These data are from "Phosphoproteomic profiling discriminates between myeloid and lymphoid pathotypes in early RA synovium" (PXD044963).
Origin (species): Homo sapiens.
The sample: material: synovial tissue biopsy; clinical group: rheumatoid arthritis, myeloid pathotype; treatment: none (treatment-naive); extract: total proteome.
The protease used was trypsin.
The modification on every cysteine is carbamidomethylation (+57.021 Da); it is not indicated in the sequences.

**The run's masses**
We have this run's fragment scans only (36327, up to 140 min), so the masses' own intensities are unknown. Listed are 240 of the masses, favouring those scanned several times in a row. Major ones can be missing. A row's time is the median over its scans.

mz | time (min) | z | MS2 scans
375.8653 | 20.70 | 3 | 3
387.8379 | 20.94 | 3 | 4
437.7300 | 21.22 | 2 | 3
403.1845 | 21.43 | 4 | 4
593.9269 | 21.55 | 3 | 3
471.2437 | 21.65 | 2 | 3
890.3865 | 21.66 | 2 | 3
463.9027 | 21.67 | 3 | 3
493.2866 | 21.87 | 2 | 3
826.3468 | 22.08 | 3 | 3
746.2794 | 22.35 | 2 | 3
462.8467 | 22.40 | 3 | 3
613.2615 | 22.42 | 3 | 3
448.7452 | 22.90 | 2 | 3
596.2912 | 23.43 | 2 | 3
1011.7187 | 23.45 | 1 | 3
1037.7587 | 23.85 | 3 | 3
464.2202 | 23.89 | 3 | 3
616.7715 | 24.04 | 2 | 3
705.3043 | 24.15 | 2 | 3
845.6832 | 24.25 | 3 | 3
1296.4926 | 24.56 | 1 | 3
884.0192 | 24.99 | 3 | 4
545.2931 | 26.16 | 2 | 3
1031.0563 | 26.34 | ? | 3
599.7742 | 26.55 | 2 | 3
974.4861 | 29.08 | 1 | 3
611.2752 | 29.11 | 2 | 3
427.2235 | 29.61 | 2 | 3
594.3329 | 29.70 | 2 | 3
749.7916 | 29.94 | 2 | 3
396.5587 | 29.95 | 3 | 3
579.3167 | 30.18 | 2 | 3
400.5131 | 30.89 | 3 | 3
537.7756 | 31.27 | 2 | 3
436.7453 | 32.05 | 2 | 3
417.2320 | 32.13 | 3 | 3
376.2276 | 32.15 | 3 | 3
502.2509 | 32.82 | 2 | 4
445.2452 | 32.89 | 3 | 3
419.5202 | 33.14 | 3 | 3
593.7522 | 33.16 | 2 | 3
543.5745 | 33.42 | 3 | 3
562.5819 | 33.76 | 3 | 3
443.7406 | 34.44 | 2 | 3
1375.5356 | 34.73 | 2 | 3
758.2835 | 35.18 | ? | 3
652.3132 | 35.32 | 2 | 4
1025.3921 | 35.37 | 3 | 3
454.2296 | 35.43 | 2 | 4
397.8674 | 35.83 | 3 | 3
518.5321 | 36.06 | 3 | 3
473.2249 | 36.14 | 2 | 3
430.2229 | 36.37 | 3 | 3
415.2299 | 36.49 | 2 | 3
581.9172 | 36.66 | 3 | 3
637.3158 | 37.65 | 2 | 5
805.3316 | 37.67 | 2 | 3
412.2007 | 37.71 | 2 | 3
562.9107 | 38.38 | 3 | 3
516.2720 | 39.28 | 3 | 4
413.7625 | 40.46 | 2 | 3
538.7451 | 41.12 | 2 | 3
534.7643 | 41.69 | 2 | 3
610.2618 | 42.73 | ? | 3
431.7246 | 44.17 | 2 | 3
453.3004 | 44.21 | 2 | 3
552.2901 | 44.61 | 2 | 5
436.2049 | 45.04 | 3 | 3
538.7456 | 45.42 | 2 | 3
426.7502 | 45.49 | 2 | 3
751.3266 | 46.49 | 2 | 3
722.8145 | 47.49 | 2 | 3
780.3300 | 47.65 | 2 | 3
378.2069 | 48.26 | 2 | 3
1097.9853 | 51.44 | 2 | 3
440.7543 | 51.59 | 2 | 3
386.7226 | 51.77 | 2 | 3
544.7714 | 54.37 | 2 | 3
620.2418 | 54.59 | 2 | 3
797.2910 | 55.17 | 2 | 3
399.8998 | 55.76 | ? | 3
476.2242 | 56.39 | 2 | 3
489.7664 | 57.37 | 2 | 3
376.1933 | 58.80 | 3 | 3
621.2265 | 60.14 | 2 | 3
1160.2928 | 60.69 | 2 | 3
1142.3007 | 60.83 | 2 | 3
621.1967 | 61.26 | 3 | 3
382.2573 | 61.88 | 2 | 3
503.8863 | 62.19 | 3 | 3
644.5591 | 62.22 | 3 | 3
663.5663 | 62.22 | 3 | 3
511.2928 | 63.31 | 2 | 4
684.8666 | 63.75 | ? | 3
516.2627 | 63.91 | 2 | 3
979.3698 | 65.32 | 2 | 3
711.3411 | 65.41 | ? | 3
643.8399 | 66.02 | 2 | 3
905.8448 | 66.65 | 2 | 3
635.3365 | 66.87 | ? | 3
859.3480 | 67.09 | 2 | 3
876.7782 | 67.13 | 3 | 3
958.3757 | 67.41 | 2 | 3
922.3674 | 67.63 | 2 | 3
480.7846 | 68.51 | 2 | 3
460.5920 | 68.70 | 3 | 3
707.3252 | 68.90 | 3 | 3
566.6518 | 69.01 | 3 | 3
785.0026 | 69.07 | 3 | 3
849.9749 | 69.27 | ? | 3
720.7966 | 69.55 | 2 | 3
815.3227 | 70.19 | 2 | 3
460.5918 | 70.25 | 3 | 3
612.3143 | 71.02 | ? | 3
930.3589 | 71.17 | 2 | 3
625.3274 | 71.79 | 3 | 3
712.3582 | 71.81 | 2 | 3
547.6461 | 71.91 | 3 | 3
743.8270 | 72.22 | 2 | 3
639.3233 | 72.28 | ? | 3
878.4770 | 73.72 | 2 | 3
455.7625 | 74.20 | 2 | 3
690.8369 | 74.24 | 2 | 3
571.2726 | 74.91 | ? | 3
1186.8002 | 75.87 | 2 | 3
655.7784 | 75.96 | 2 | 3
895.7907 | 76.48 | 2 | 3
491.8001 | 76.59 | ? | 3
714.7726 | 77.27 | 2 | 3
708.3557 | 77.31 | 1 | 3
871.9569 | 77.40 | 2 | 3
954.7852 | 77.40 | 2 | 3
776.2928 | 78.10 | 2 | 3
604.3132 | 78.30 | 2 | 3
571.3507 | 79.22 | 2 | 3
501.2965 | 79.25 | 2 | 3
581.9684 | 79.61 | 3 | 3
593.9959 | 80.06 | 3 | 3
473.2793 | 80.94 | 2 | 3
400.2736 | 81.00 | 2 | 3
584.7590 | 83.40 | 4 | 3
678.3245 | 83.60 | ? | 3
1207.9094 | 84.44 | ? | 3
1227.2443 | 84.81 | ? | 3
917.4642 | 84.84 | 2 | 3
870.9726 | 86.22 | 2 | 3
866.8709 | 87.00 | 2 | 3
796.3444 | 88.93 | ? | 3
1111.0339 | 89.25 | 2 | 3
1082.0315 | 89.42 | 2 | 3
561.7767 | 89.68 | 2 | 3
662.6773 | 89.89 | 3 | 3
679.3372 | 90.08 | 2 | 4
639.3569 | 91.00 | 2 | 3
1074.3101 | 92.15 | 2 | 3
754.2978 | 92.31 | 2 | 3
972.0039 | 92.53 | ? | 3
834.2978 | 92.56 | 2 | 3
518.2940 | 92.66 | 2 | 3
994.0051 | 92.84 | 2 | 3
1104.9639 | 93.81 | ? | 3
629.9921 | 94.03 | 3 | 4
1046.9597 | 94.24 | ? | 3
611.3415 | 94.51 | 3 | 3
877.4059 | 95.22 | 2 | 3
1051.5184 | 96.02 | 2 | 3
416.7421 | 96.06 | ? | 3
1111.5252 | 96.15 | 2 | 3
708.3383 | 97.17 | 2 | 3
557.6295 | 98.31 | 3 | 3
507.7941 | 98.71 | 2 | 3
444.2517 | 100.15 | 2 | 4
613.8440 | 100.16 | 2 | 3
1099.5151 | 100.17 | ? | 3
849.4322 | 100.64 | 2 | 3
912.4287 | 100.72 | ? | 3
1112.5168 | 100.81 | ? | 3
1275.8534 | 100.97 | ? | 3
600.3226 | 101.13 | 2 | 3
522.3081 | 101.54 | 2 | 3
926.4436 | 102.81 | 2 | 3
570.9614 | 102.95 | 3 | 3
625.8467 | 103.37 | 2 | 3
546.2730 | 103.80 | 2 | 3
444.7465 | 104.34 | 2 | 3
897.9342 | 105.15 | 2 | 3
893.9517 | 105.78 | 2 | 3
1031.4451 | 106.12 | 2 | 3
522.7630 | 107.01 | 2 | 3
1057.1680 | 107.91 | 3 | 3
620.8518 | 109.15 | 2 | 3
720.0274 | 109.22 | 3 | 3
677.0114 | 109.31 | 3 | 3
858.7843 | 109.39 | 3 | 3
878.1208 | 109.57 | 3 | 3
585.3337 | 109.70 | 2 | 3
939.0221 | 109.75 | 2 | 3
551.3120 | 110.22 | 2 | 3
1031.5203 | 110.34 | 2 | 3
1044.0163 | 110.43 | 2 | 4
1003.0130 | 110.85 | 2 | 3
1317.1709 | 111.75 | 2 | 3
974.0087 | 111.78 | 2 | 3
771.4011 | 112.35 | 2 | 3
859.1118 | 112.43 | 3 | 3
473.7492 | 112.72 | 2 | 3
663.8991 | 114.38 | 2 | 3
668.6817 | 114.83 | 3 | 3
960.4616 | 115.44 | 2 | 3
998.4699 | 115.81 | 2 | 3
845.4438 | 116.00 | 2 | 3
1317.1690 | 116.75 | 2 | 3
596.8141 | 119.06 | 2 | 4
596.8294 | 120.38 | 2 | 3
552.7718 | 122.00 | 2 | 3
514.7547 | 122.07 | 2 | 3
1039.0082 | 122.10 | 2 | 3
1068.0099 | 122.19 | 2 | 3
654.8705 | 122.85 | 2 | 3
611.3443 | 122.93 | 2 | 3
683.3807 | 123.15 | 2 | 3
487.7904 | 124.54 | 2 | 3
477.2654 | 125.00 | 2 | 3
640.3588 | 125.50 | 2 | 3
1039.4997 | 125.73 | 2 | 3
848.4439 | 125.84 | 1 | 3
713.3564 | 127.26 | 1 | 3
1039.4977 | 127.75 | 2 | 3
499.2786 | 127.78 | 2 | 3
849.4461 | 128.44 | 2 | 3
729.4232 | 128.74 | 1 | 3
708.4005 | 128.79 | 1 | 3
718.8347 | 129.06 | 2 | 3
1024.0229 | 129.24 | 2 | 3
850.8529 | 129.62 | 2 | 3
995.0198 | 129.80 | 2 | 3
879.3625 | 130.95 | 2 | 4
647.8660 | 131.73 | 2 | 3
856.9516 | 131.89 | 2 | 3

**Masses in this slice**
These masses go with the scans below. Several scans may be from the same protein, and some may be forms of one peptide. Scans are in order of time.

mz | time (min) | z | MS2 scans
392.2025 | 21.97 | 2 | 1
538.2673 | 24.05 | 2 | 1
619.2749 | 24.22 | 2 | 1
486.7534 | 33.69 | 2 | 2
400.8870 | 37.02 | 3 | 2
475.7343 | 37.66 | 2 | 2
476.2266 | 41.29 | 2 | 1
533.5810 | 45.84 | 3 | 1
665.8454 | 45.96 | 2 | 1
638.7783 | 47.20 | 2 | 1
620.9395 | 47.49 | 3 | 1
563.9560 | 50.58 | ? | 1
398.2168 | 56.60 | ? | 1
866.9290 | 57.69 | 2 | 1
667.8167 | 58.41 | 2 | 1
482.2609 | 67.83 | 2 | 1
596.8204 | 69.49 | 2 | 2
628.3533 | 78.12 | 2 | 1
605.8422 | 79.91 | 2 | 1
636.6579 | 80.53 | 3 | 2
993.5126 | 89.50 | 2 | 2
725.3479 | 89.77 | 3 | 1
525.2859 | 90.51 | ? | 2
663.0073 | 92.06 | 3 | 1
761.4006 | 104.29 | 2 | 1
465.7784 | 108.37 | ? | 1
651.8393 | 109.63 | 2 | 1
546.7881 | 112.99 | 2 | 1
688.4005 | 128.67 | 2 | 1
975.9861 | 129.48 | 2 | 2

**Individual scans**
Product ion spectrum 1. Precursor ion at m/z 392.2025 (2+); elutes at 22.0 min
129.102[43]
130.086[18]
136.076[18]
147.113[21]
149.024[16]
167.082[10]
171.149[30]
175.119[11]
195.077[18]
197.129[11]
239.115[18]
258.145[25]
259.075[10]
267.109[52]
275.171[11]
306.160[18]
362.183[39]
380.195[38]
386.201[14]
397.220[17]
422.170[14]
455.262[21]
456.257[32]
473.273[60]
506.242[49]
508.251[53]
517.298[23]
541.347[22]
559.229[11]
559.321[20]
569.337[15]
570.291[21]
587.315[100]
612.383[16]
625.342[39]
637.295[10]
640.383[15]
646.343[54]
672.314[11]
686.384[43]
What each peak is:
ion	m/z
y1 +K	147.11
y6	646.34
b3 +HLE	380.20
b5 +AG	508.25
b6 +E	637.30
y1-H2O	129.10
y1-NH3	130.09
y2-H2O	258.15
y4-H2O	386.20
b3-H2O	362.18
What it could be:
* HLEAGEK, probability 45%
* HELAGEK, probability 35%
* HAADLEK, probability 15%
Protein: Tumor necrosis factor ligand superfamily member 14 (TNFSF14, O43557), if the peptide is right

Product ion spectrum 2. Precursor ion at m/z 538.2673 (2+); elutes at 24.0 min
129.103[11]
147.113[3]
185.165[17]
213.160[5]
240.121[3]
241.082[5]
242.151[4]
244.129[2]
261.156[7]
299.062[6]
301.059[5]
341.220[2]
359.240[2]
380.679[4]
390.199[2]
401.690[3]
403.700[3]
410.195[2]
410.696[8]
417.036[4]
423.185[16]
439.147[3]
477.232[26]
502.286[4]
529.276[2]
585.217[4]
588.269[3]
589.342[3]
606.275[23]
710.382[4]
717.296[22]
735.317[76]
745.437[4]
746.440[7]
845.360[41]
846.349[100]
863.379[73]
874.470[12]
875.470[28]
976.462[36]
What each peak is:
ion	m/z
y1 +K	147.11
y2 +N	261.16
y3 +Q[+0.9840]	390.20
y4 +S	477.23
y5 +E	606.28
y6 +E	735.32
y7 +Q	863.38
y8 +L	976.46
b2 +VL	213.16
b3 +Q	341.22
y1-H2O	129.10
y2-NH3	244.13
y5-H2O	588.27
y7-H2O	845.36
y7-NH3	846.35
y7-H2O^2	423.19
a2	185.17
internal LQ	242.15
What it could be:
* VLQEESQ[+0.9840]NK, probability 98%
Protein: Spectrin alpha chain, erythrocytic 1 (SPTA1, P02549)

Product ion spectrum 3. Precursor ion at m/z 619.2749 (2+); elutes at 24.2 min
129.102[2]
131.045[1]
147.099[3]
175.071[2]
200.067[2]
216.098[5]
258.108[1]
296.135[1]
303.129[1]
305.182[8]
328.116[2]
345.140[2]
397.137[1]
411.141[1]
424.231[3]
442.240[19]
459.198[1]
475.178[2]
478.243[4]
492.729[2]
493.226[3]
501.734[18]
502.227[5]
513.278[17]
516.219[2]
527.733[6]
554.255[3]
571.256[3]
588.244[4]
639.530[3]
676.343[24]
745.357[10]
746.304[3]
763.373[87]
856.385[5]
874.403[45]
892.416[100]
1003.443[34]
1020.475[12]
What each peak is:
ion	m/z
y3 +GTK	305.18
y4 +H	442.24
y5 +A	513.28
y6 +Y	676.34
y7 +S	763.37
y8 +E	892.42
y9 +Q	1020.48
y10^2 +S	554.26
b1 +[+43.0058]-S	131.05
b4 +SQE	475.18
y1-H2O	129.10
y4-H2O	424.23
y7-H2O	745.36
y8-H2O	874.40
y9-NH3	1003.44
y9-H2O^2	501.73
y9-NH3^2	502.23
b2-H2O	200.07
internal SQ	216.10
internal QE	258.11
internal HGT	296.14
internal SQE	345.14
internal SYAH	459.20
What it could be:
* [+43.0058]-SSQESYAHGTK, probability 90%
Protein: Complement factor H (CFH, P08603)

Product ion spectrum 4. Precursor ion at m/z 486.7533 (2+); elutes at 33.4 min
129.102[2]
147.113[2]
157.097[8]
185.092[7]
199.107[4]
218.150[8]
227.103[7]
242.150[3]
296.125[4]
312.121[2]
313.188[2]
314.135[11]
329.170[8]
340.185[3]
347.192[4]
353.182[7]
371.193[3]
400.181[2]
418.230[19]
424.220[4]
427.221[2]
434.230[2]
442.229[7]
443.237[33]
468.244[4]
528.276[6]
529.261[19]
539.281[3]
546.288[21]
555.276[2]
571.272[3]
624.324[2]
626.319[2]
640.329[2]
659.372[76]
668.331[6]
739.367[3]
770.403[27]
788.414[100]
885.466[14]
What each peak is:
ion	m/z
y1 +K	147.11
y2 +A	218.15
y3 +E	347.19
y4 +A	418.23
y5 +Q	546.29
y6 +L	659.37
y7 +E	788.41
y8 +P	885.47
y8^2	443.24
b2 +SP	185.09
b3 +E	314.14
b4 +L	427.22
b5 +Q	555.28
b6 +A	626.32
y1-H2O	129.10
y5-H2O	528.28
y5-NH3	529.26
y7-H2O	770.40
y8-H2O^2	434.23
b3-H2O	296.13
a2	157.10
internal PE-CO	199.11
internal PE	227.10
internal LQ	242.15
internal LQA	313.19
internal PEL	340.19
internal ELQ-H2O	353.18
internal ELQ	371.19
internal QAEA	400.18
internal ELQA	442.23
internal PELQ	468.24
internal PELQA	539.28
What it could be:
* SPELQAEAK, probability 99%
Protein: Apolipoprotein A-II (APOA2, P02652)

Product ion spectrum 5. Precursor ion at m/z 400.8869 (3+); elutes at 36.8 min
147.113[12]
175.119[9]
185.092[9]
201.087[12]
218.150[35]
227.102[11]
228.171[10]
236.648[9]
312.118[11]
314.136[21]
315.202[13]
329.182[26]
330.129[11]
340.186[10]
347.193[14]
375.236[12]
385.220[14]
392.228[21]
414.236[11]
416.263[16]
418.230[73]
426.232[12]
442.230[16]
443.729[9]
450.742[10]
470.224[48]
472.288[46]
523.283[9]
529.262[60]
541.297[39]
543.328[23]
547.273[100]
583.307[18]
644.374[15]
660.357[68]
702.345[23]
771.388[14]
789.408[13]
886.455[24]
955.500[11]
Relative to scan 4, this peptide measures about 228.15 Da heavier. Recurring here: scan 4's y1, y2, y3 and y4.
What each peak is:
ion	m/z
y1 +K	147.11
y2 +A	218.15
y3 +E	347.19
y4 +A	418.23
y5 +Q[+0.9840]	547.27
y6 +L	660.36
y8 +PE	886.46
y8^2	443.73
b2 +VK	228.17
b3 +S	315.20
b5 +PE	541.30
y3-H2O	329.18
y5-H2O	529.26
y7-H2O	771.39
b5-H2O	523.28
internal SP	185.09
internal Q[+0.9840]A	201.09
internal PE	227.10
internal Q[+0.9840]AE-H2O	312.12
internal SPE	314.14
internal Q[+0.9840]AE	330.13
internal PEL	340.19
internal KSPE	442.23
What it could be:
* VKSPELQ[+0.9840]AEAK, probability 99%
Protein: Apolipoprotein A-II (APOA2, P02652)

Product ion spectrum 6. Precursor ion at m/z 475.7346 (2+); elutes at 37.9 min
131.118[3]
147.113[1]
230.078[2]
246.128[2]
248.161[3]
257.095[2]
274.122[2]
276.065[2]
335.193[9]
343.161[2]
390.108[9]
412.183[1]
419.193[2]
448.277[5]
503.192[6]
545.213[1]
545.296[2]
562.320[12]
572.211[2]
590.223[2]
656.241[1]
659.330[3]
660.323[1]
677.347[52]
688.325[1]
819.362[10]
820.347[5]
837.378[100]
What each peak is:
ion	m/z
y1 +K	147.11
y2 +T	248.16
y3 +S	335.19
y4 +L	448.28
y5 +N	562.32
y6 +D	677.35
y7 +C	837.38
y7^2	419.19
b2 +LC	274.12
b4 +DN	503.19
y5-NH3	545.30
y6-NH3	660.32
y7-H2O	819.36
y7-NH3	820.35
a2	246.13
internal DN	230.08
internal CD	276.07
internal DNL	343.16
internal CDN	390.11
What it could be:
* LCDNLSTK, probability 99%
Protein: Vitamin D-binding protein (GC, P02774)

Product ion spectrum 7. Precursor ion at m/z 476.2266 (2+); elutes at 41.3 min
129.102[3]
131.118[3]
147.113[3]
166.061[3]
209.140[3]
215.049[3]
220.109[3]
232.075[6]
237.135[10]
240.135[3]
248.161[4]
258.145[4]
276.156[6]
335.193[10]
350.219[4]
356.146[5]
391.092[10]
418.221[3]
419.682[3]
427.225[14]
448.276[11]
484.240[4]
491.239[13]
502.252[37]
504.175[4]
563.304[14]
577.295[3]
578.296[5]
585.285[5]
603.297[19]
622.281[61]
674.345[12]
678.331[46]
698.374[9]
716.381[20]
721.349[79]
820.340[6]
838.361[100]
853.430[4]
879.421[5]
Against scan 6, this peptide measures about 0.98 Da heavier. Recurring here: scan 6's y1, y2, y3 and y4. Shifted by that mass, divided by the ion's charge: that scan's b4 to 504.18, y5 to 563.30, y6 to 678.33, y7 to 838.36, y7^2 to 419.68.
What each peak is:
ion	m/z
y1 +K	147.11
y2 +T	248.16
y3 +S	335.19
y4 +L	448.28
y5 +N[+0.9840]	563.30
y6 +D	678.33
y7 +C	838.36
y7^2	419.68
b4	504.18
y1-H2O	129.10
internal CDN[+0.9840]	391.09
What it could be:
* LCDN[+0.9840]LSTK, probability 99%
Protein: Vitamin D-binding protein (GC, P02774)

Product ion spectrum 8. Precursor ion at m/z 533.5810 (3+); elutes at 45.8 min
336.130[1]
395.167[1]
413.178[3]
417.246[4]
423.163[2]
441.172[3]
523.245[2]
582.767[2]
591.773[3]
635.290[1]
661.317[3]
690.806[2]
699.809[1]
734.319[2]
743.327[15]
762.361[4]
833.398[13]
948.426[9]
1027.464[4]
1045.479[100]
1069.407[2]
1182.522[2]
What each peak is:
ion	m/z
y3 +LQ[+0.9840]R	417.25
y5 +ED	661.32
y6 +T	762.36
y7 +A	833.40
y8 +D	948.43
y9 +P	1045.48
y9^2	523.25
y10^2 +H	591.77
y11^2 +S	635.29
y12^2 +E	699.81
y13^2 +S	743.33
y9-H2O	1027.46
y10-H2O^2	582.77
y12-H2O^2	690.81
y13-H2O^2	734.32
internal SESH	441.17
What it could be:
* LSESHPDATEDLQ[+0.9840]R, probability 98%
Protein: Spectrin alpha chain, erythrocytic 1 (SPTA1, P02549)

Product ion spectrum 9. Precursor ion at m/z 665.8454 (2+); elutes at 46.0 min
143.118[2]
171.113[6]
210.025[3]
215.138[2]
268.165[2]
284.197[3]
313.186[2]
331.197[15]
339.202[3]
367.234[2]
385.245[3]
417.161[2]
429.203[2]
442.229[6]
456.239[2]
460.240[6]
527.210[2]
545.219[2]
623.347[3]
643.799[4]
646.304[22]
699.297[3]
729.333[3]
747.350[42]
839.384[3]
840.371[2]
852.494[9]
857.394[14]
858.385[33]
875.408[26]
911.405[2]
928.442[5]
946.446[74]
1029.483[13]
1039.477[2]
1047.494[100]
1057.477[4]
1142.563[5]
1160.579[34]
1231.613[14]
What each peak is:
ion	m/z
y3 +PSK	331.20
y4 +Q[+0.9840]	460.24
y6 +GE	646.30
y7 +T	747.35
y8 +Q	875.41
y9 +A	946.45
y10 +T	1047.49
y11 +L	1160.58
y12 +A	1231.61
b2 +VA	171.11
b3 +L	284.20
b4 +T	385.25
y3-H2O	313.19
y4-H2O	442.23
y8-H2O	857.39
y8-NH3	858.39
y8-H2O^2	429.20
y9-H2O	928.44
y10-H2O	1029.48
y11-H2O	1142.56
b4-H2O	367.23
a2	143.12
internal LT	215.14
internal TGEQ[+0.9840]	417.16
What it could be:
* VALTAQTGEQ[+0.9840]PSK, probability 99%
Protein: Protein 4.2 (EPB42, P16452)

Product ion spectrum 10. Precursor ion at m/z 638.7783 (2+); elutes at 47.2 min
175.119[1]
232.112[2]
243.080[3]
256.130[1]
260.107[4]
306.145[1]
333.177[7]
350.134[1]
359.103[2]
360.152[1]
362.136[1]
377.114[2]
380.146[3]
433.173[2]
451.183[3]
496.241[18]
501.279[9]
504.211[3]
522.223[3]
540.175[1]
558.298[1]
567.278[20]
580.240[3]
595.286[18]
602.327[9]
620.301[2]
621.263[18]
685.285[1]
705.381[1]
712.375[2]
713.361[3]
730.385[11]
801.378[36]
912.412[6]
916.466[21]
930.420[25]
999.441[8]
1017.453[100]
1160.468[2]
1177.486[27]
What each peak is:
ion	m/z
y3 +GEK	333.18
y4 +Y	496.24
y5 +A	567.28
y7 +YA	801.38
y8 +Q[+0.9840]	930.42
y9 +S	1017.45
y10 +C	1177.49
b2 +VC	260.11
y6-H2O	620.30
y8-H2O	912.41
y9-H2O	999.44
y10-NH3	1160.47
y10-H2O^2	580.24
a2	232.11
internal YAA	306.15
internal YGE	350.13
internal CSQ[+0.9840]-H2O	359.10
internal SQ[+0.9840]Y-H2O	362.14
internal CSQ[+0.9840]	377.11
internal SQ[+0.9840]Y	380.15
internal SQ[+0.9840]YA	451.18
internal CSQ[+0.9840]Y	540.18
What it could be:
* VCSQ[+0.9840]YAAYGEK, probability 99%
Protein: Vitamin D-binding protein (GC, P02774)

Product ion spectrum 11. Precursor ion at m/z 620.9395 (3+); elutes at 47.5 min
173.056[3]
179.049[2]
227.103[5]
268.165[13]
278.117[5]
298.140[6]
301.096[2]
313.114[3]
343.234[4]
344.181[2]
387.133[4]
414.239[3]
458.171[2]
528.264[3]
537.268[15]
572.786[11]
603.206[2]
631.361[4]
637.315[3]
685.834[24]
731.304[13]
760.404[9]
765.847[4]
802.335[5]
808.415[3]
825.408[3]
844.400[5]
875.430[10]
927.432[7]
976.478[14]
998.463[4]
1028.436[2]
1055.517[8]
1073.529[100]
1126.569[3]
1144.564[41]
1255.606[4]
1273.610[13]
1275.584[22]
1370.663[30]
What each peak is:
ion	m/z
y3 +PVK	343.23
y5 +CK	631.36
y6 +E	760.40
y7 +D	875.43
y8 +T	976.48
y9 +P	1073.53
y9^2	537.27
y10 +A	1144.56
y10^2	572.79
y11 +E	1273.61
y11^2	637.32
y12 +P	1370.66
y12^2	685.83
y13^2 +C	765.85
b1 +[+43.0058]-E	173.06
y9-H2O	1055.52
y9-H2O^2	528.26
y11-H2O	1255.61
b3-H2O	313.11
internal PE	227.10
internal PEA	298.14
internal CPE	387.13
internal CPEA	458.17
internal PTDEC	603.21
internal PTDECK	731.30
What it could be:
* [+43.0058]-EGTCPEAPTDECKPVK, probability 90%
Protein: Serotransferrin (TF, P02787)

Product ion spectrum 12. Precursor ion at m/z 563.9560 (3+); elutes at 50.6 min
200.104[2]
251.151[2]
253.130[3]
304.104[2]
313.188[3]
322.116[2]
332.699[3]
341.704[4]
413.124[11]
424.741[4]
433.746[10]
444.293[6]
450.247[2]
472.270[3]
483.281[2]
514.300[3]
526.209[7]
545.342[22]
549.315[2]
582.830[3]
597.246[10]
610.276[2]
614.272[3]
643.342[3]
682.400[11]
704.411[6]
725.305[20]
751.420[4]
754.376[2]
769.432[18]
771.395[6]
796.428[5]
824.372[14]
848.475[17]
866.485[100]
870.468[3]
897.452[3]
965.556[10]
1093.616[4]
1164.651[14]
What each peak is:
ion	m/z
y4	444.29
y5 +T	545.34
y6 +H	682.40
y6^2	341.70
y7 +S	769.43
y8 +P	866.49
y8^2	433.75
y9 +V	965.56
y9^2	483.28
y10 +Q	1093.62
y11 +A	1164.65
y11^2	582.83
y13^3 +HL	472.27
b3 +DCH	413.12
b4 +L	526.21
b5 +A	597.25
b6 +Q	725.31
b7 +V	824.37
y6-H2O^2	332.70
y7-H2O	751.42
y8-H2O	848.48
y8-H2O^2	424.74
internal AQ	200.10
internal HL	251.15
internal LAQ	313.19
internal HLAQ	450.25
What it could be:
* DCHLAQVPSHTVVAR, probability 99%
Protein: Serotransferrin (TF, P02787)
Further peaks fit a co-eluting peptide: AGEVQEPELR/2 at m/z 564.29, with y4 514.30, y5 643.34, y6 771.40, y7 870.47

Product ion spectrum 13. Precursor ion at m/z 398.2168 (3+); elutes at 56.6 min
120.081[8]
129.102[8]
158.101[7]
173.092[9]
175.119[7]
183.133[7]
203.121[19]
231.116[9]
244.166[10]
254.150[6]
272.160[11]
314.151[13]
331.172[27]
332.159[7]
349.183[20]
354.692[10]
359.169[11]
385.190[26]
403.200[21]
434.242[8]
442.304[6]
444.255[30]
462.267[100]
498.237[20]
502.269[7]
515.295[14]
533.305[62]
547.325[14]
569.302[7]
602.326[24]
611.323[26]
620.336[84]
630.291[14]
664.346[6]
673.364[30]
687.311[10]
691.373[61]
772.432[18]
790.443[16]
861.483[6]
What each peak is:
ion	m/z
y1 +R	175.12
y3 +SS	349.18
y4 +L	462.27
y5 +A	533.31
y6 +S	620.34
y7 +A	691.37
y8 +V	790.44
y9 +A	861.48
b2 +MV	231.12
b4 +TA	403.20
b5 +V	502.27
y3-H2O	331.17
y4-H2O	444.26
y5-H2O	515.30
y6-H2O	602.33
y7-H2O	673.36
y8-H2O	772.43
b3-H2O	314.15
b4-H2O	385.19
a2	203.12
internal TA	173.09
internal VTA-H2O	254.15
internal VTA	272.16
What it could be:
* MVTAVASALSSR, probability 99%
Protein: Hemoglobin subunit gamma-1 (HBG1, P69891) (or a close relative)

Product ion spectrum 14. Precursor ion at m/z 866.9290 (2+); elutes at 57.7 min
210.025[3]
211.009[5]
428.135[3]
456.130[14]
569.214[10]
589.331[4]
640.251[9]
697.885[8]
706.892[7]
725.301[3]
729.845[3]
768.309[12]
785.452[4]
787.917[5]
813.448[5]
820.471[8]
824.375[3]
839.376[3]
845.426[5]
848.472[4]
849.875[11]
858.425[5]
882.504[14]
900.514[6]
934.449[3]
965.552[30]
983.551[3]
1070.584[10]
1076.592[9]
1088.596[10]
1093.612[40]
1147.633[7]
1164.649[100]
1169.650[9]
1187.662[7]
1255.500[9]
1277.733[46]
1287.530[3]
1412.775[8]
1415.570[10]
What each peak is:
ion	m/z
y9	965.55
y10 +Q	1093.61
y11 +A	1164.65
y12 +L	1277.73
y14^2 +CH	787.92
b3 +[+43.0058]-DCH	456.13
b4 +L	569.21
b5 +A	640.25
b6 +Q	768.31
y8-H2O	848.47
y10-NH3	1076.59
a3	428.14
precursor-NH3^2	858.43
What it could be:
* [+43.0058]-DCHLAQVPSHTVVAR, probability 40%
* anything else, probability 60%
Protein: Serotransferrin (TF, P02787), if the peptide is right

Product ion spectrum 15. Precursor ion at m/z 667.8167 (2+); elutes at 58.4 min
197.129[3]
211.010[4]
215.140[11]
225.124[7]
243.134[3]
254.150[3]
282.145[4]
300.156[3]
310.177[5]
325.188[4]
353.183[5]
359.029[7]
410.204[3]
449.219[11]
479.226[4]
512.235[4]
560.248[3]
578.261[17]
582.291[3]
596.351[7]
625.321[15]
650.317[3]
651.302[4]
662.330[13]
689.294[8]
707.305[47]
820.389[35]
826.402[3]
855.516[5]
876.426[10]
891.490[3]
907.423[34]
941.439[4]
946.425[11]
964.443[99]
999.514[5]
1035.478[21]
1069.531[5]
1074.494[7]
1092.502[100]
What each peak is:
ion	m/z
y4	449.22
y5 +E	578.26
y6 +E	707.31
y7 +I	820.39
y8 +S	907.42
y9 +G	964.44
y10 +A	1035.48
y11 +G	1092.50
b2 +Q[+0.9840]L	243.13
b3 +G	300.16
y5-H2O	560.25
y6-H2O	689.29
y9-H2O	946.43
y11-H2O	1074.49
b2-H2O	225.12
b3-H2O	282.15
b4-H2O	353.18
b5-H2O	410.20
a2	215.14
What it could be:
* Q[+0.9840]LGAGSIEECAAK, probability 99%
Protein: Plasminogen (PLG, P00747)

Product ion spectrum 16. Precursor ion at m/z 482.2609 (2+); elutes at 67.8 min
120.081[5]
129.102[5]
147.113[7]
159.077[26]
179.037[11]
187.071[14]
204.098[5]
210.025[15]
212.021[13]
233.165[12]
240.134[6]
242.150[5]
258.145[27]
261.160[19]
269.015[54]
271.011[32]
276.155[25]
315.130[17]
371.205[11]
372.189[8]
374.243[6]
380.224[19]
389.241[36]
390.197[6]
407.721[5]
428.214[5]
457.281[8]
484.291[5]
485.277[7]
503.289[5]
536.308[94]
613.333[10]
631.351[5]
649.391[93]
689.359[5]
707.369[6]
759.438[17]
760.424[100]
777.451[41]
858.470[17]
What each peak is:
ion	m/z
y1 +K	147.11
y2 +Q[+0.9840]	276.16
y3 +I	389.24
y4 +F	536.31
y5 +I	649.39
y6 +Q	777.45
b2 +DA	187.07
b3 +Q	315.13
b4 +I	428.21
y1-H2O	129.10
y2-H2O	258.15
y6-NH3	760.42
a2	159.08
internal IF-CO	233.17
internal QI	242.15
internal IF	261.16
internal IFI	374.24
internal IFIQ[+0.9840]	503.29
imm F	120.08
What it could be:
* DAQIFIQ[+0.9840]K, probability 50%
* DAQLFIQ[+0.9840]K, probability 50%
These differ only by I and L, which have the same mass.
Protein: Catalase (CAT, P04040)

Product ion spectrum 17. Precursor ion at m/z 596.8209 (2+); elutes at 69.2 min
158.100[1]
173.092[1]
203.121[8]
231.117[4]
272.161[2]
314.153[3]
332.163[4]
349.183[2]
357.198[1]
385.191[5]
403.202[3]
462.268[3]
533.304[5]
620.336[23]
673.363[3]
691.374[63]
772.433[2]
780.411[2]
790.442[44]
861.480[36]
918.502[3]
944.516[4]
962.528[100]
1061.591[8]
Same neutral mass as scan 13, in a different charge state, but 13 min later. Shared peaks include scan 13's b4, y3, y4, y5, y6, y7, y8 and y9.
What each peak is:
ion	m/z
y3 +SSR	349.18
y4 +L	462.27
y5 +A	533.30
y6 +S	620.34
y7 +A	691.37
y8 +V	790.44
y9 +A	861.48
y10 +T	962.53
y11 +V	1061.59
b2 +MV	231.12
b3 +T	332.16
b4 +A	403.20
y7-H2O	673.36
y8-H2O	772.43
y10-H2O	944.52
b3-H2O	314.15
b4-H2O	385.19
a2	203.12
internal TA	173.09
internal VTA	272.16
What it could be:
* MVTAVASALSSR, probability 99%
Protein: Hemoglobin subunit gamma-1 (HBG1, P69891) (or a close relative)

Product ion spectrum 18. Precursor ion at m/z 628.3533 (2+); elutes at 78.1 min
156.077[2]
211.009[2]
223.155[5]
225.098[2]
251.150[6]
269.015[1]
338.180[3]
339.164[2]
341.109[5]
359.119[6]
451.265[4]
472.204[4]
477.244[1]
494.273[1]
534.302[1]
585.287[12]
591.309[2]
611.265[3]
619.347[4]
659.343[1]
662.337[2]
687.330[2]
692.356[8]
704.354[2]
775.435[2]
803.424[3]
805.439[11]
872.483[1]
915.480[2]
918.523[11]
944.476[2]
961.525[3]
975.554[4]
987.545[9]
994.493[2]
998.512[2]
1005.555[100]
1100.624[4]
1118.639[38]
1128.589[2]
What each peak is:
ion	m/z
y5	591.31
y6 +T	692.36
y7 +L	805.44
y8 +L	918.52
y9 +S	1005.56
y10 +L	1118.64
b2 +HL	251.15
b3 +S	338.18
b4 +L	451.27
y9-H2O	987.55
y9-H2O^2	494.27
y10-H2O	1100.62
a2	223.16
precursor-H2O^2	619.35
What it could be:
* HLSLLTTLSN[+0.9840]R, probability 85%
* anything else, probability 15%
Protein: Vitamin D-binding protein (GC, P02774)

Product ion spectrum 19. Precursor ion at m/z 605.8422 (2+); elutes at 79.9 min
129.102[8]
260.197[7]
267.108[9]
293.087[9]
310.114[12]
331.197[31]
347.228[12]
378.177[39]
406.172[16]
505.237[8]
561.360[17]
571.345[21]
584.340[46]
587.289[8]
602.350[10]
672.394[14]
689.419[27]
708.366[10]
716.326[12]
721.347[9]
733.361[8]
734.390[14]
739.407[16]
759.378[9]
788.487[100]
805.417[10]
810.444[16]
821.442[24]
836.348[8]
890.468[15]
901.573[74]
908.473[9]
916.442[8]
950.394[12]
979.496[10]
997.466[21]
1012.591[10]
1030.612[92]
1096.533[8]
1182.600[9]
What each peak is:
ion	m/z
y2 +LK	260.20
y3 +S	347.23
y5 +TL	561.36
y6 +Q	689.42
y7 +V	788.49
y8 +I	901.57
y9 +E	1030.61
b2 +[+43.0058]-HE	310.11
y1-H2O	129.10
y6-NH3	672.39
b6-H2O	733.36
What it could be:
* [+43.0058]-HEIVQTLSLK, probability 90%
Protein: Methanethiol oxidase (SELENBP1, Q13228)

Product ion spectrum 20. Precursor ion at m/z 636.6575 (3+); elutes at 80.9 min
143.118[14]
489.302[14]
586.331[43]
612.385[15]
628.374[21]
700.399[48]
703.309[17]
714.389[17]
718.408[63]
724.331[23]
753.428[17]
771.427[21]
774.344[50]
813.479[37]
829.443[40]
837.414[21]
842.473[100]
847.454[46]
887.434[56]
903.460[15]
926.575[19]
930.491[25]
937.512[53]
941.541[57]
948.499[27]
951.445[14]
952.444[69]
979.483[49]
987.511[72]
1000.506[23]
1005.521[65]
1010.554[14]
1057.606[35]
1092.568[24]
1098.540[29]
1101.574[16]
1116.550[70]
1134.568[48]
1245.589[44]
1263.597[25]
What each peak is:
ion	m/z
y5	489.30
y8 +ASA	718.41
y9 +E	847.45
y10 +T	948.50
y11 +G	1005.52
y12 +E	1134.57
y13 +E	1263.60
b8	903.46
y8-H2O	700.40
y9-H2O	829.44
y10-H2O	930.49
y11-H2O	987.51
y12-H2O	1116.55
y13-H2O	1245.59
a2	143.12
What it could be:
* AVLDVFEEGTEASAATAVK, probability 90%
Protein: Alpha-1-antichymotrypsin (SERPINA3, P01011)

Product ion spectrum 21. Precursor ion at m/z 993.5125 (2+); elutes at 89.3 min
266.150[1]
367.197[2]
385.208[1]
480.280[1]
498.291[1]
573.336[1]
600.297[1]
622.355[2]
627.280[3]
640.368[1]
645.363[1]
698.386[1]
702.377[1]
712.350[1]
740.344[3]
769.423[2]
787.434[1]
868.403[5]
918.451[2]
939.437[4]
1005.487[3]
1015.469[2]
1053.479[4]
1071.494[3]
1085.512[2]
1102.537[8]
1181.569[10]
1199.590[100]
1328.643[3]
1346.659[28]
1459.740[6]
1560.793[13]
What each peak is:
ion	m/z
y5	573.34
y6 +E	702.38
y8 +SE	918.45
y9 +S	1005.49
y10 +P	1102.54
y11 +P	1199.59
y11^2	600.30
y12 +F	1346.66
y13 +L	1459.74
y14 +T	1560.79
b7	640.37
b8 +F	787.43
y10-NH3	1085.51
y11-H2O	1181.57
y12-H2O	1328.64
b7-H2O	622.36
b8-H2O	769.42
internal PSVT	385.21
internal PSVTL	498.29
internal PSVTLF	645.36
What it could be:
* AAPSVTLFPPSSEELQANK, probability 99%
Protein: Immunoglobulin lambda constant 2 (IGLC2, P0DOY2) (or a close relative)

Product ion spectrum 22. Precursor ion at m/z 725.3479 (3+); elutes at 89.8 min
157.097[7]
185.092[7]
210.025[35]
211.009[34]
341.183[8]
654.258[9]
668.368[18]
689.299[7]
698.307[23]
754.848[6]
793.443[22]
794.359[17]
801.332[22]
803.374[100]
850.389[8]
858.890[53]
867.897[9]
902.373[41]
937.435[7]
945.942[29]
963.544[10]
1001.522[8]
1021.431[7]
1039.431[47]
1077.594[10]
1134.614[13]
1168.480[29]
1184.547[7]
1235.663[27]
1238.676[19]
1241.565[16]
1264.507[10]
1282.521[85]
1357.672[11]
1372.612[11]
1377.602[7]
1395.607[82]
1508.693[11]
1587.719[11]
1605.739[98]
What each peak is: none
What it could be: unassigned

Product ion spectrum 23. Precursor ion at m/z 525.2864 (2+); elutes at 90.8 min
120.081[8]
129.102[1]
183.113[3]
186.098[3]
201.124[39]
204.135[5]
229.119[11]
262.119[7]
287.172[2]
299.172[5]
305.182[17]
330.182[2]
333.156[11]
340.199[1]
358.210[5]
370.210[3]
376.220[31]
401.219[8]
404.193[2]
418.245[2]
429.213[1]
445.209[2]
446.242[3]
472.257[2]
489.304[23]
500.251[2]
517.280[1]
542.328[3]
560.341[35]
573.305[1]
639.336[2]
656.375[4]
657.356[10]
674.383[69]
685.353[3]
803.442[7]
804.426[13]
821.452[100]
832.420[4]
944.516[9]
What each peak is:
ion	m/z
y2 +GK	204.14
y3 +T	305.18
y4 +A	376.22
y5 +I	489.30
y6 +A	560.34
y7 +N	674.38
y8 +F	821.45
b2 +DL	229.12
y1-H2O	129.10
y3-H2O	287.17
y4-H2O	358.21
y6-H2O	542.33
y7-H2O	656.38
y7-NH3	657.36
y8-H2O	803.44
y8-NH3	804.43
a2	201.12
internal FN	262.12
internal NAI	299.17
internal FNA	333.16
internal NAIA	370.21
internal LFNA	446.24
imm F	120.08
What it could be:
* DLFNAIATGK, probability 99%
Protein: Catalase (CAT, P04040)

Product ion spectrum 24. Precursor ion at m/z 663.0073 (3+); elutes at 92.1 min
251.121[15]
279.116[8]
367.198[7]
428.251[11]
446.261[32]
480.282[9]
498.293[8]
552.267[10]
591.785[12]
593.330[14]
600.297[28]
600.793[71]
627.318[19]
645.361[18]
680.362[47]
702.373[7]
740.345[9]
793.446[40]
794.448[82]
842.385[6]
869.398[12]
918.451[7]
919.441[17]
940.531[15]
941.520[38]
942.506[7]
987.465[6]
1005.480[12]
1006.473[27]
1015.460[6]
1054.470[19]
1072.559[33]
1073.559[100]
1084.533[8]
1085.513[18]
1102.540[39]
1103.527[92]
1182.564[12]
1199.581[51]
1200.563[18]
What each peak is:
ion	m/z
y8	919.44
y9 +S	1006.47
y10 +P	1103.53
y10^2	552.27
y11^2 +P	600.79
y10-H2O	1085.51
y11-H2O	1182.56
y11-H2O^2	591.79
internal PSVTL	498.29
internal PSVTLF	645.36
What it could be:
* AAPSVTLFPPSSEELQ[+0.9840]ANK, probability 35%
* AAPSVTLFPPSSEELQAN[+0.9840]K, probability 15%
* anything else, probability 50%
The fragments leave the site open.
Protein: Immunoglobulin lambda constant 2 (IGLC2, P0DOY2) (or a close relative), if the peptide is right

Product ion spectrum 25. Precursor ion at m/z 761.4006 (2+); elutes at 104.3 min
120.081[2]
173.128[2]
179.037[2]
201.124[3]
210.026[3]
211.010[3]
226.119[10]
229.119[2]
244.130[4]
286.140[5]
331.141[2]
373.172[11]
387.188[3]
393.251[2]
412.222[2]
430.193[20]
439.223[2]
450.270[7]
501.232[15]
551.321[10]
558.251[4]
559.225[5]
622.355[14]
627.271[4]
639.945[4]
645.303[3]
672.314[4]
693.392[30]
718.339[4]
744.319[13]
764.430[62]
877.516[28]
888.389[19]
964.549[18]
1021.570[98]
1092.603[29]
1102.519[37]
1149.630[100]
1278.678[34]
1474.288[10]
What each peak is:
ion	m/z
y3 +FVK	393.25
y4 +G	450.27
y5 +T	551.32
y6 +A	622.36
y7 +A	693.39
y8 +A	764.43
y9 +I	877.52
y10 +S	964.55
y11 +G	1021.57
y12 +A	1092.60
y13 +G	1149.63
y14 +E	1278.68
b2 +[+43.0058]-TV	244.13
b3 +E	373.17
b4 +G	430.19
b5 +A	501.23
b6 +G	558.25
b2-H2O	226.12
b7-H2O	627.27
internal SI-CO	173.13
internal SI	201.12
internal VE	229.12
internal VEG	286.14
imm F	120.08
What it could be:
* [+43.0058]-TVEGAGSIAAATGFVK, probability 90%
Protein: Alpha-synuclein (SNCA, P37840)

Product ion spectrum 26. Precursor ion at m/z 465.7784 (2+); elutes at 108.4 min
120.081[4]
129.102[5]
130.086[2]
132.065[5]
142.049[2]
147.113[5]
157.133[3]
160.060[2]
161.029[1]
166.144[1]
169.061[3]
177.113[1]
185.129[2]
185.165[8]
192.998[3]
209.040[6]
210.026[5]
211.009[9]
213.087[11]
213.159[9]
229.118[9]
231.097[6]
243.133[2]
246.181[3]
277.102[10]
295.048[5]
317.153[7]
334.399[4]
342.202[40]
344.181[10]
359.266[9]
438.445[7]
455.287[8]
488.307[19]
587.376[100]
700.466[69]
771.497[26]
What each peak is:
ion	m/z
y1 +K	147.11
y3 +VL	359.27
y5 +DL	587.38
y6 +I	700.47
b2 +TE	231.10
b3 +I	344.18
y1-H2O	129.10
y1-NH3	130.09
b2-H2O	213.09
internal LV-CO	185.17
internal LV	213.16
internal ID	229.12
internal EI	243.13
internal IDL	342.20
What it could be:
* TEIDLVLK, probability 85%
* anything else, probability 15%
Protein: Neuronal acetylcholine receptor subunit beta-2 (CHRNB2, P17787)

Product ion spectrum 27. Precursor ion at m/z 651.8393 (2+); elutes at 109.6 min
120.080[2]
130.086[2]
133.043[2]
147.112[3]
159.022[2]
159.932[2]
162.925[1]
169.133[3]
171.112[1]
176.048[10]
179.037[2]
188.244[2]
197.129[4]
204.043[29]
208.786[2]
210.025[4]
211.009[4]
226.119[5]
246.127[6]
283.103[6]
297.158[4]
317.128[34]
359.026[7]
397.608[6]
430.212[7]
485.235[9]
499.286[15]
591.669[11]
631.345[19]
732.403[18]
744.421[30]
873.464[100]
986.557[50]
What each peak is:
ion	m/z
y1 +K	147.11
y5	631.35
y6 +L	744.42
y7 +E	873.46
y8 +L	986.56
b1 +[+43.0058]-C	204.04
b2 +L	317.13
b3 +L	430.21
y1-NH3	130.09
y4-NH3	499.29
a1	176.05
internal LDQQ	485.24
imm C(cam)	133.04
What it could be:
* [+43.0058]-CLLELDQQIK, probability 90%
Protein: Spectrin alpha chain, erythrocytic 1 (SPTA1, P02549)

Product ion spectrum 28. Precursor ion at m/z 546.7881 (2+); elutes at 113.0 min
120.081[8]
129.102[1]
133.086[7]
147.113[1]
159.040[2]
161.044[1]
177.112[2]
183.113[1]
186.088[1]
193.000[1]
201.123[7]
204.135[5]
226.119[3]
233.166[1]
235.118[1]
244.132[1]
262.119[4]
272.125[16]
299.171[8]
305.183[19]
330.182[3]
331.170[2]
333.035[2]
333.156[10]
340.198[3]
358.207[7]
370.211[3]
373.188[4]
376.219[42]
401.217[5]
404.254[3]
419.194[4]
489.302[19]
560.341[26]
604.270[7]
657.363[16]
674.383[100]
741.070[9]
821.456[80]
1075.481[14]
Compared with scan 23, the neutral mass is about 43.00 Da heavier. Recurring here: scan 23's y2, y3, y4, y5, y6, y7 and y8. Moved by the same mass: that scan's b2 to 272.13.
What each peak is:
ion	m/z
y1 +K	147.11
y2 +G	204.14
y3 +T	305.18
y4 +A	376.22
y5 +I	489.30
y6 +A	560.34
y7 +N	674.38
y8 +F	821.46
b1 +[+43.0058]-D	159.04
b2 +L	272.13
b3 +F	419.19
b5 +NA	604.27
y1-H2O	129.10
y4-H2O	358.21
y7-NH3	657.36
a2	244.13
internal NA	186.09
internal FN	262.12
internal NAI	299.17
internal FNA	333.16
internal NAIA	370.21
imm F	120.08
What it could be:
* [+43.0058]-DLFNAIATGK, probability 90%
Protein: Catalase (CAT, P04040)

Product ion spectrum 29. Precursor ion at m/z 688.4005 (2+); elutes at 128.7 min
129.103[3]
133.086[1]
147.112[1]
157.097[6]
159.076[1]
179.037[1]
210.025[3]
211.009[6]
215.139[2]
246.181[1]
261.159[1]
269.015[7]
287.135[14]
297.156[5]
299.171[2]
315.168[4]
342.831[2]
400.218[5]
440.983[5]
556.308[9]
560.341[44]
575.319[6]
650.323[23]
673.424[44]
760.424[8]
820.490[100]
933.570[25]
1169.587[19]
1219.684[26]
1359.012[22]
What each peak is:
ion	m/z
y1 +K	147.11
y2 +V	246.18
y6	560.34
y7 +L	673.42
y8 +F	820.49
y9 +L	933.57
b1 +[+43.0058]-L	157.10
b3 +TG	315.17
b5 +QL	556.31
b3-H2O	297.16
a1	129.10
internal TG	159.08
internal LF	261.16
internal TGQ	287.14
internal GQL	299.17
internal TGQL	400.22
What it could be:
* [+43.0058]-LTGQLFLGGSIVK, probability 85%
* anything else, probability 15%
Protein: Methanethiol oxidase (SELENBP1, Q13228)

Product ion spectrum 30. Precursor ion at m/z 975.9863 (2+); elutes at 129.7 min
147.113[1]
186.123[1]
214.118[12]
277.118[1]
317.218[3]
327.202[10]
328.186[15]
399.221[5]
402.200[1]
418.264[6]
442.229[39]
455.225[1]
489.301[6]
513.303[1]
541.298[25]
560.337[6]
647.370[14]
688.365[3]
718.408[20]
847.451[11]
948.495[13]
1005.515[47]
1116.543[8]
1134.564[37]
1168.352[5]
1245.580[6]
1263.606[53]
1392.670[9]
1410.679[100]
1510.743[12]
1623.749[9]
Compared with scan 20, this peptide measures about 43.01 Da heavier. Recurring here: that scan's y5, y8, y9, y10, y11, y12 and y13.
What each peak is:
ion	m/z
y1 +K	147.11
y3 +AV	317.22
y4 +T	418.26
y5 +A	489.30
y6 +A	560.34
y7 +S	647.37
y8 +A	718.41
y9 +E	847.45
y10 +T	948.50
y11 +G	1005.52
y12 +E	1134.56
y13 +E	1263.61
y14 +F	1410.68
b2 +[+43.0058]-AV	214.12
b3 +L	327.20
b4 +D	442.23
b5 +V	541.30
b6 +F	688.37
y12-H2O	1116.54
y14-H2O	1392.67
a2	186.12
a5	513.30
internal FE	277.12
internal VLD	328.19
What it could be:
* [+43.0058]-AVLDVFEEGTEASAATAVK, probability 85%
* anything else, probability 15%
Protein: Alpha-1-antichymotrypsin (SERPINA3, P01011)

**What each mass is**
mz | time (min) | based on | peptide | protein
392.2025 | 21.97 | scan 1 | HLEAGEK (only a guess) | TNFSF14, if the peptide is right
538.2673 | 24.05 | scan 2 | VLQEESQ[+0.9840]NK | SPTA1
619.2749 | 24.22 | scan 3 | [+43.0058]-SSQESYAHGTK | CFH
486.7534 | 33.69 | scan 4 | SPELQAEAK | APOA2
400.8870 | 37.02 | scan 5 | VKSPELQ[+0.9840]AEAK | APOA2
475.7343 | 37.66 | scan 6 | LCDNLSTK | GC
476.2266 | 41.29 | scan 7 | LCDN[+0.9840]LSTK | GC
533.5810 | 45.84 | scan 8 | LSESHPDATEDLQ[+0.9840]R | SPTA1
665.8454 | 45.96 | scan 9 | VALTAQTGEQ[+0.9840]PSK | EPB42
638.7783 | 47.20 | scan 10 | VCSQ[+0.9840]YAAYGEK | GC
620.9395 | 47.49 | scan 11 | [+43.0058]-EGTCPEAPTDECKPVK | TF
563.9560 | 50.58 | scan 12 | DCHLAQVPSHTVVAR | TF
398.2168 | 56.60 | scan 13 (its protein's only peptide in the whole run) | MVTAVASALSSR | HBG1 (or a close relative) (rests on one peptide)
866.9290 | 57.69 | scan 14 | [+43.0058]-DCHLAQVPSHTVVAR (only a guess) | TF, if the peptide is right
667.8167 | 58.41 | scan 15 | Q[+0.9840]LGAGSIEECAAK | PLG
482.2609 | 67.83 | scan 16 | DAQIFIQ[+0.9840]K (I or L uncertain) | CAT
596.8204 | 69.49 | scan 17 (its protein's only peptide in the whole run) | MVTAVASALSSR | HBG1 (or a close relative) (rests on one peptide)
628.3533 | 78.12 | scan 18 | HLSLLTTLSN[+0.9840]R | GC
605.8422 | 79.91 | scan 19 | [+43.0058]-HEIVQTLSLK | SELENBP1
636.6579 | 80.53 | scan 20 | AVLDVFEEGTEASAATAVK | SERPINA3
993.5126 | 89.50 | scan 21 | AAPSVTLFPPSSEELQANK | IGLC2 (or a close relative)
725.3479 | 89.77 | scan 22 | unknown | -
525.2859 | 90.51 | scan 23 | DLFNAIATGK | CAT
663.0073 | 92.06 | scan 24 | AAPSVTLFPPSSEELQ[+0.9840]ANK (only a guess) | IGLC2 (or a close relative), if the peptide is right
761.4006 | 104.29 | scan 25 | [+43.0058]-TVEGAGSIAAATGFVK | SNCA
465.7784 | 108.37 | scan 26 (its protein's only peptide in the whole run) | TEIDLVLK | CHRNB2 (rests on one peptide)
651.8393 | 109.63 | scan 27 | [+43.0058]-CLLELDQQIK | SPTA1
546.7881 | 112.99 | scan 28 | [+43.0058]-DLFNAIATGK | CAT
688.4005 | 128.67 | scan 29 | [+43.0058]-LTGQLFLGGSIVK | SELENBP1
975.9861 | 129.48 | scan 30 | [+43.0058]-AVLDVFEEGTEASAATAVK | SERPINA3

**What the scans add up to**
- Scans 2, 8 and 27: 3 peptides of Spectrin alpha chain, erythrocytic 1 (SPTA1, P02549). These scans cover residues 1249-1262, 1889-1897 and 2101-2110 of its 2419 residues.
- Scans 4 and 5: 2 peptides of Apolipoprotein A-II (APOA2, P02652). These scans cover residues 52-62 of its 100 residues.
- Scans 6, 7, 10 and 18: 3 peptides of Vitamin D-binding protein (GC, P02774). These scans cover residues 208-229 and 285-292 of its 474 residues.
- Scans 11 and 12: 2 peptides of Serotransferrin (TF, P02787). These scans cover residues 259-273 and 347-362 of its 698 residues. Scan 14 may belong here too.
- Scans 16, 23 and 28: 2 peptides of Catalase (CAT, P04040). These scans cover residues 264-273 and 469-476 of its 527 residues.
- Scans 19 and 29: 2 peptides of Methanethiol oxidase (SELENBP1, Q13228). These scans cover residues 236-245 and 345-357 of its 472 residues.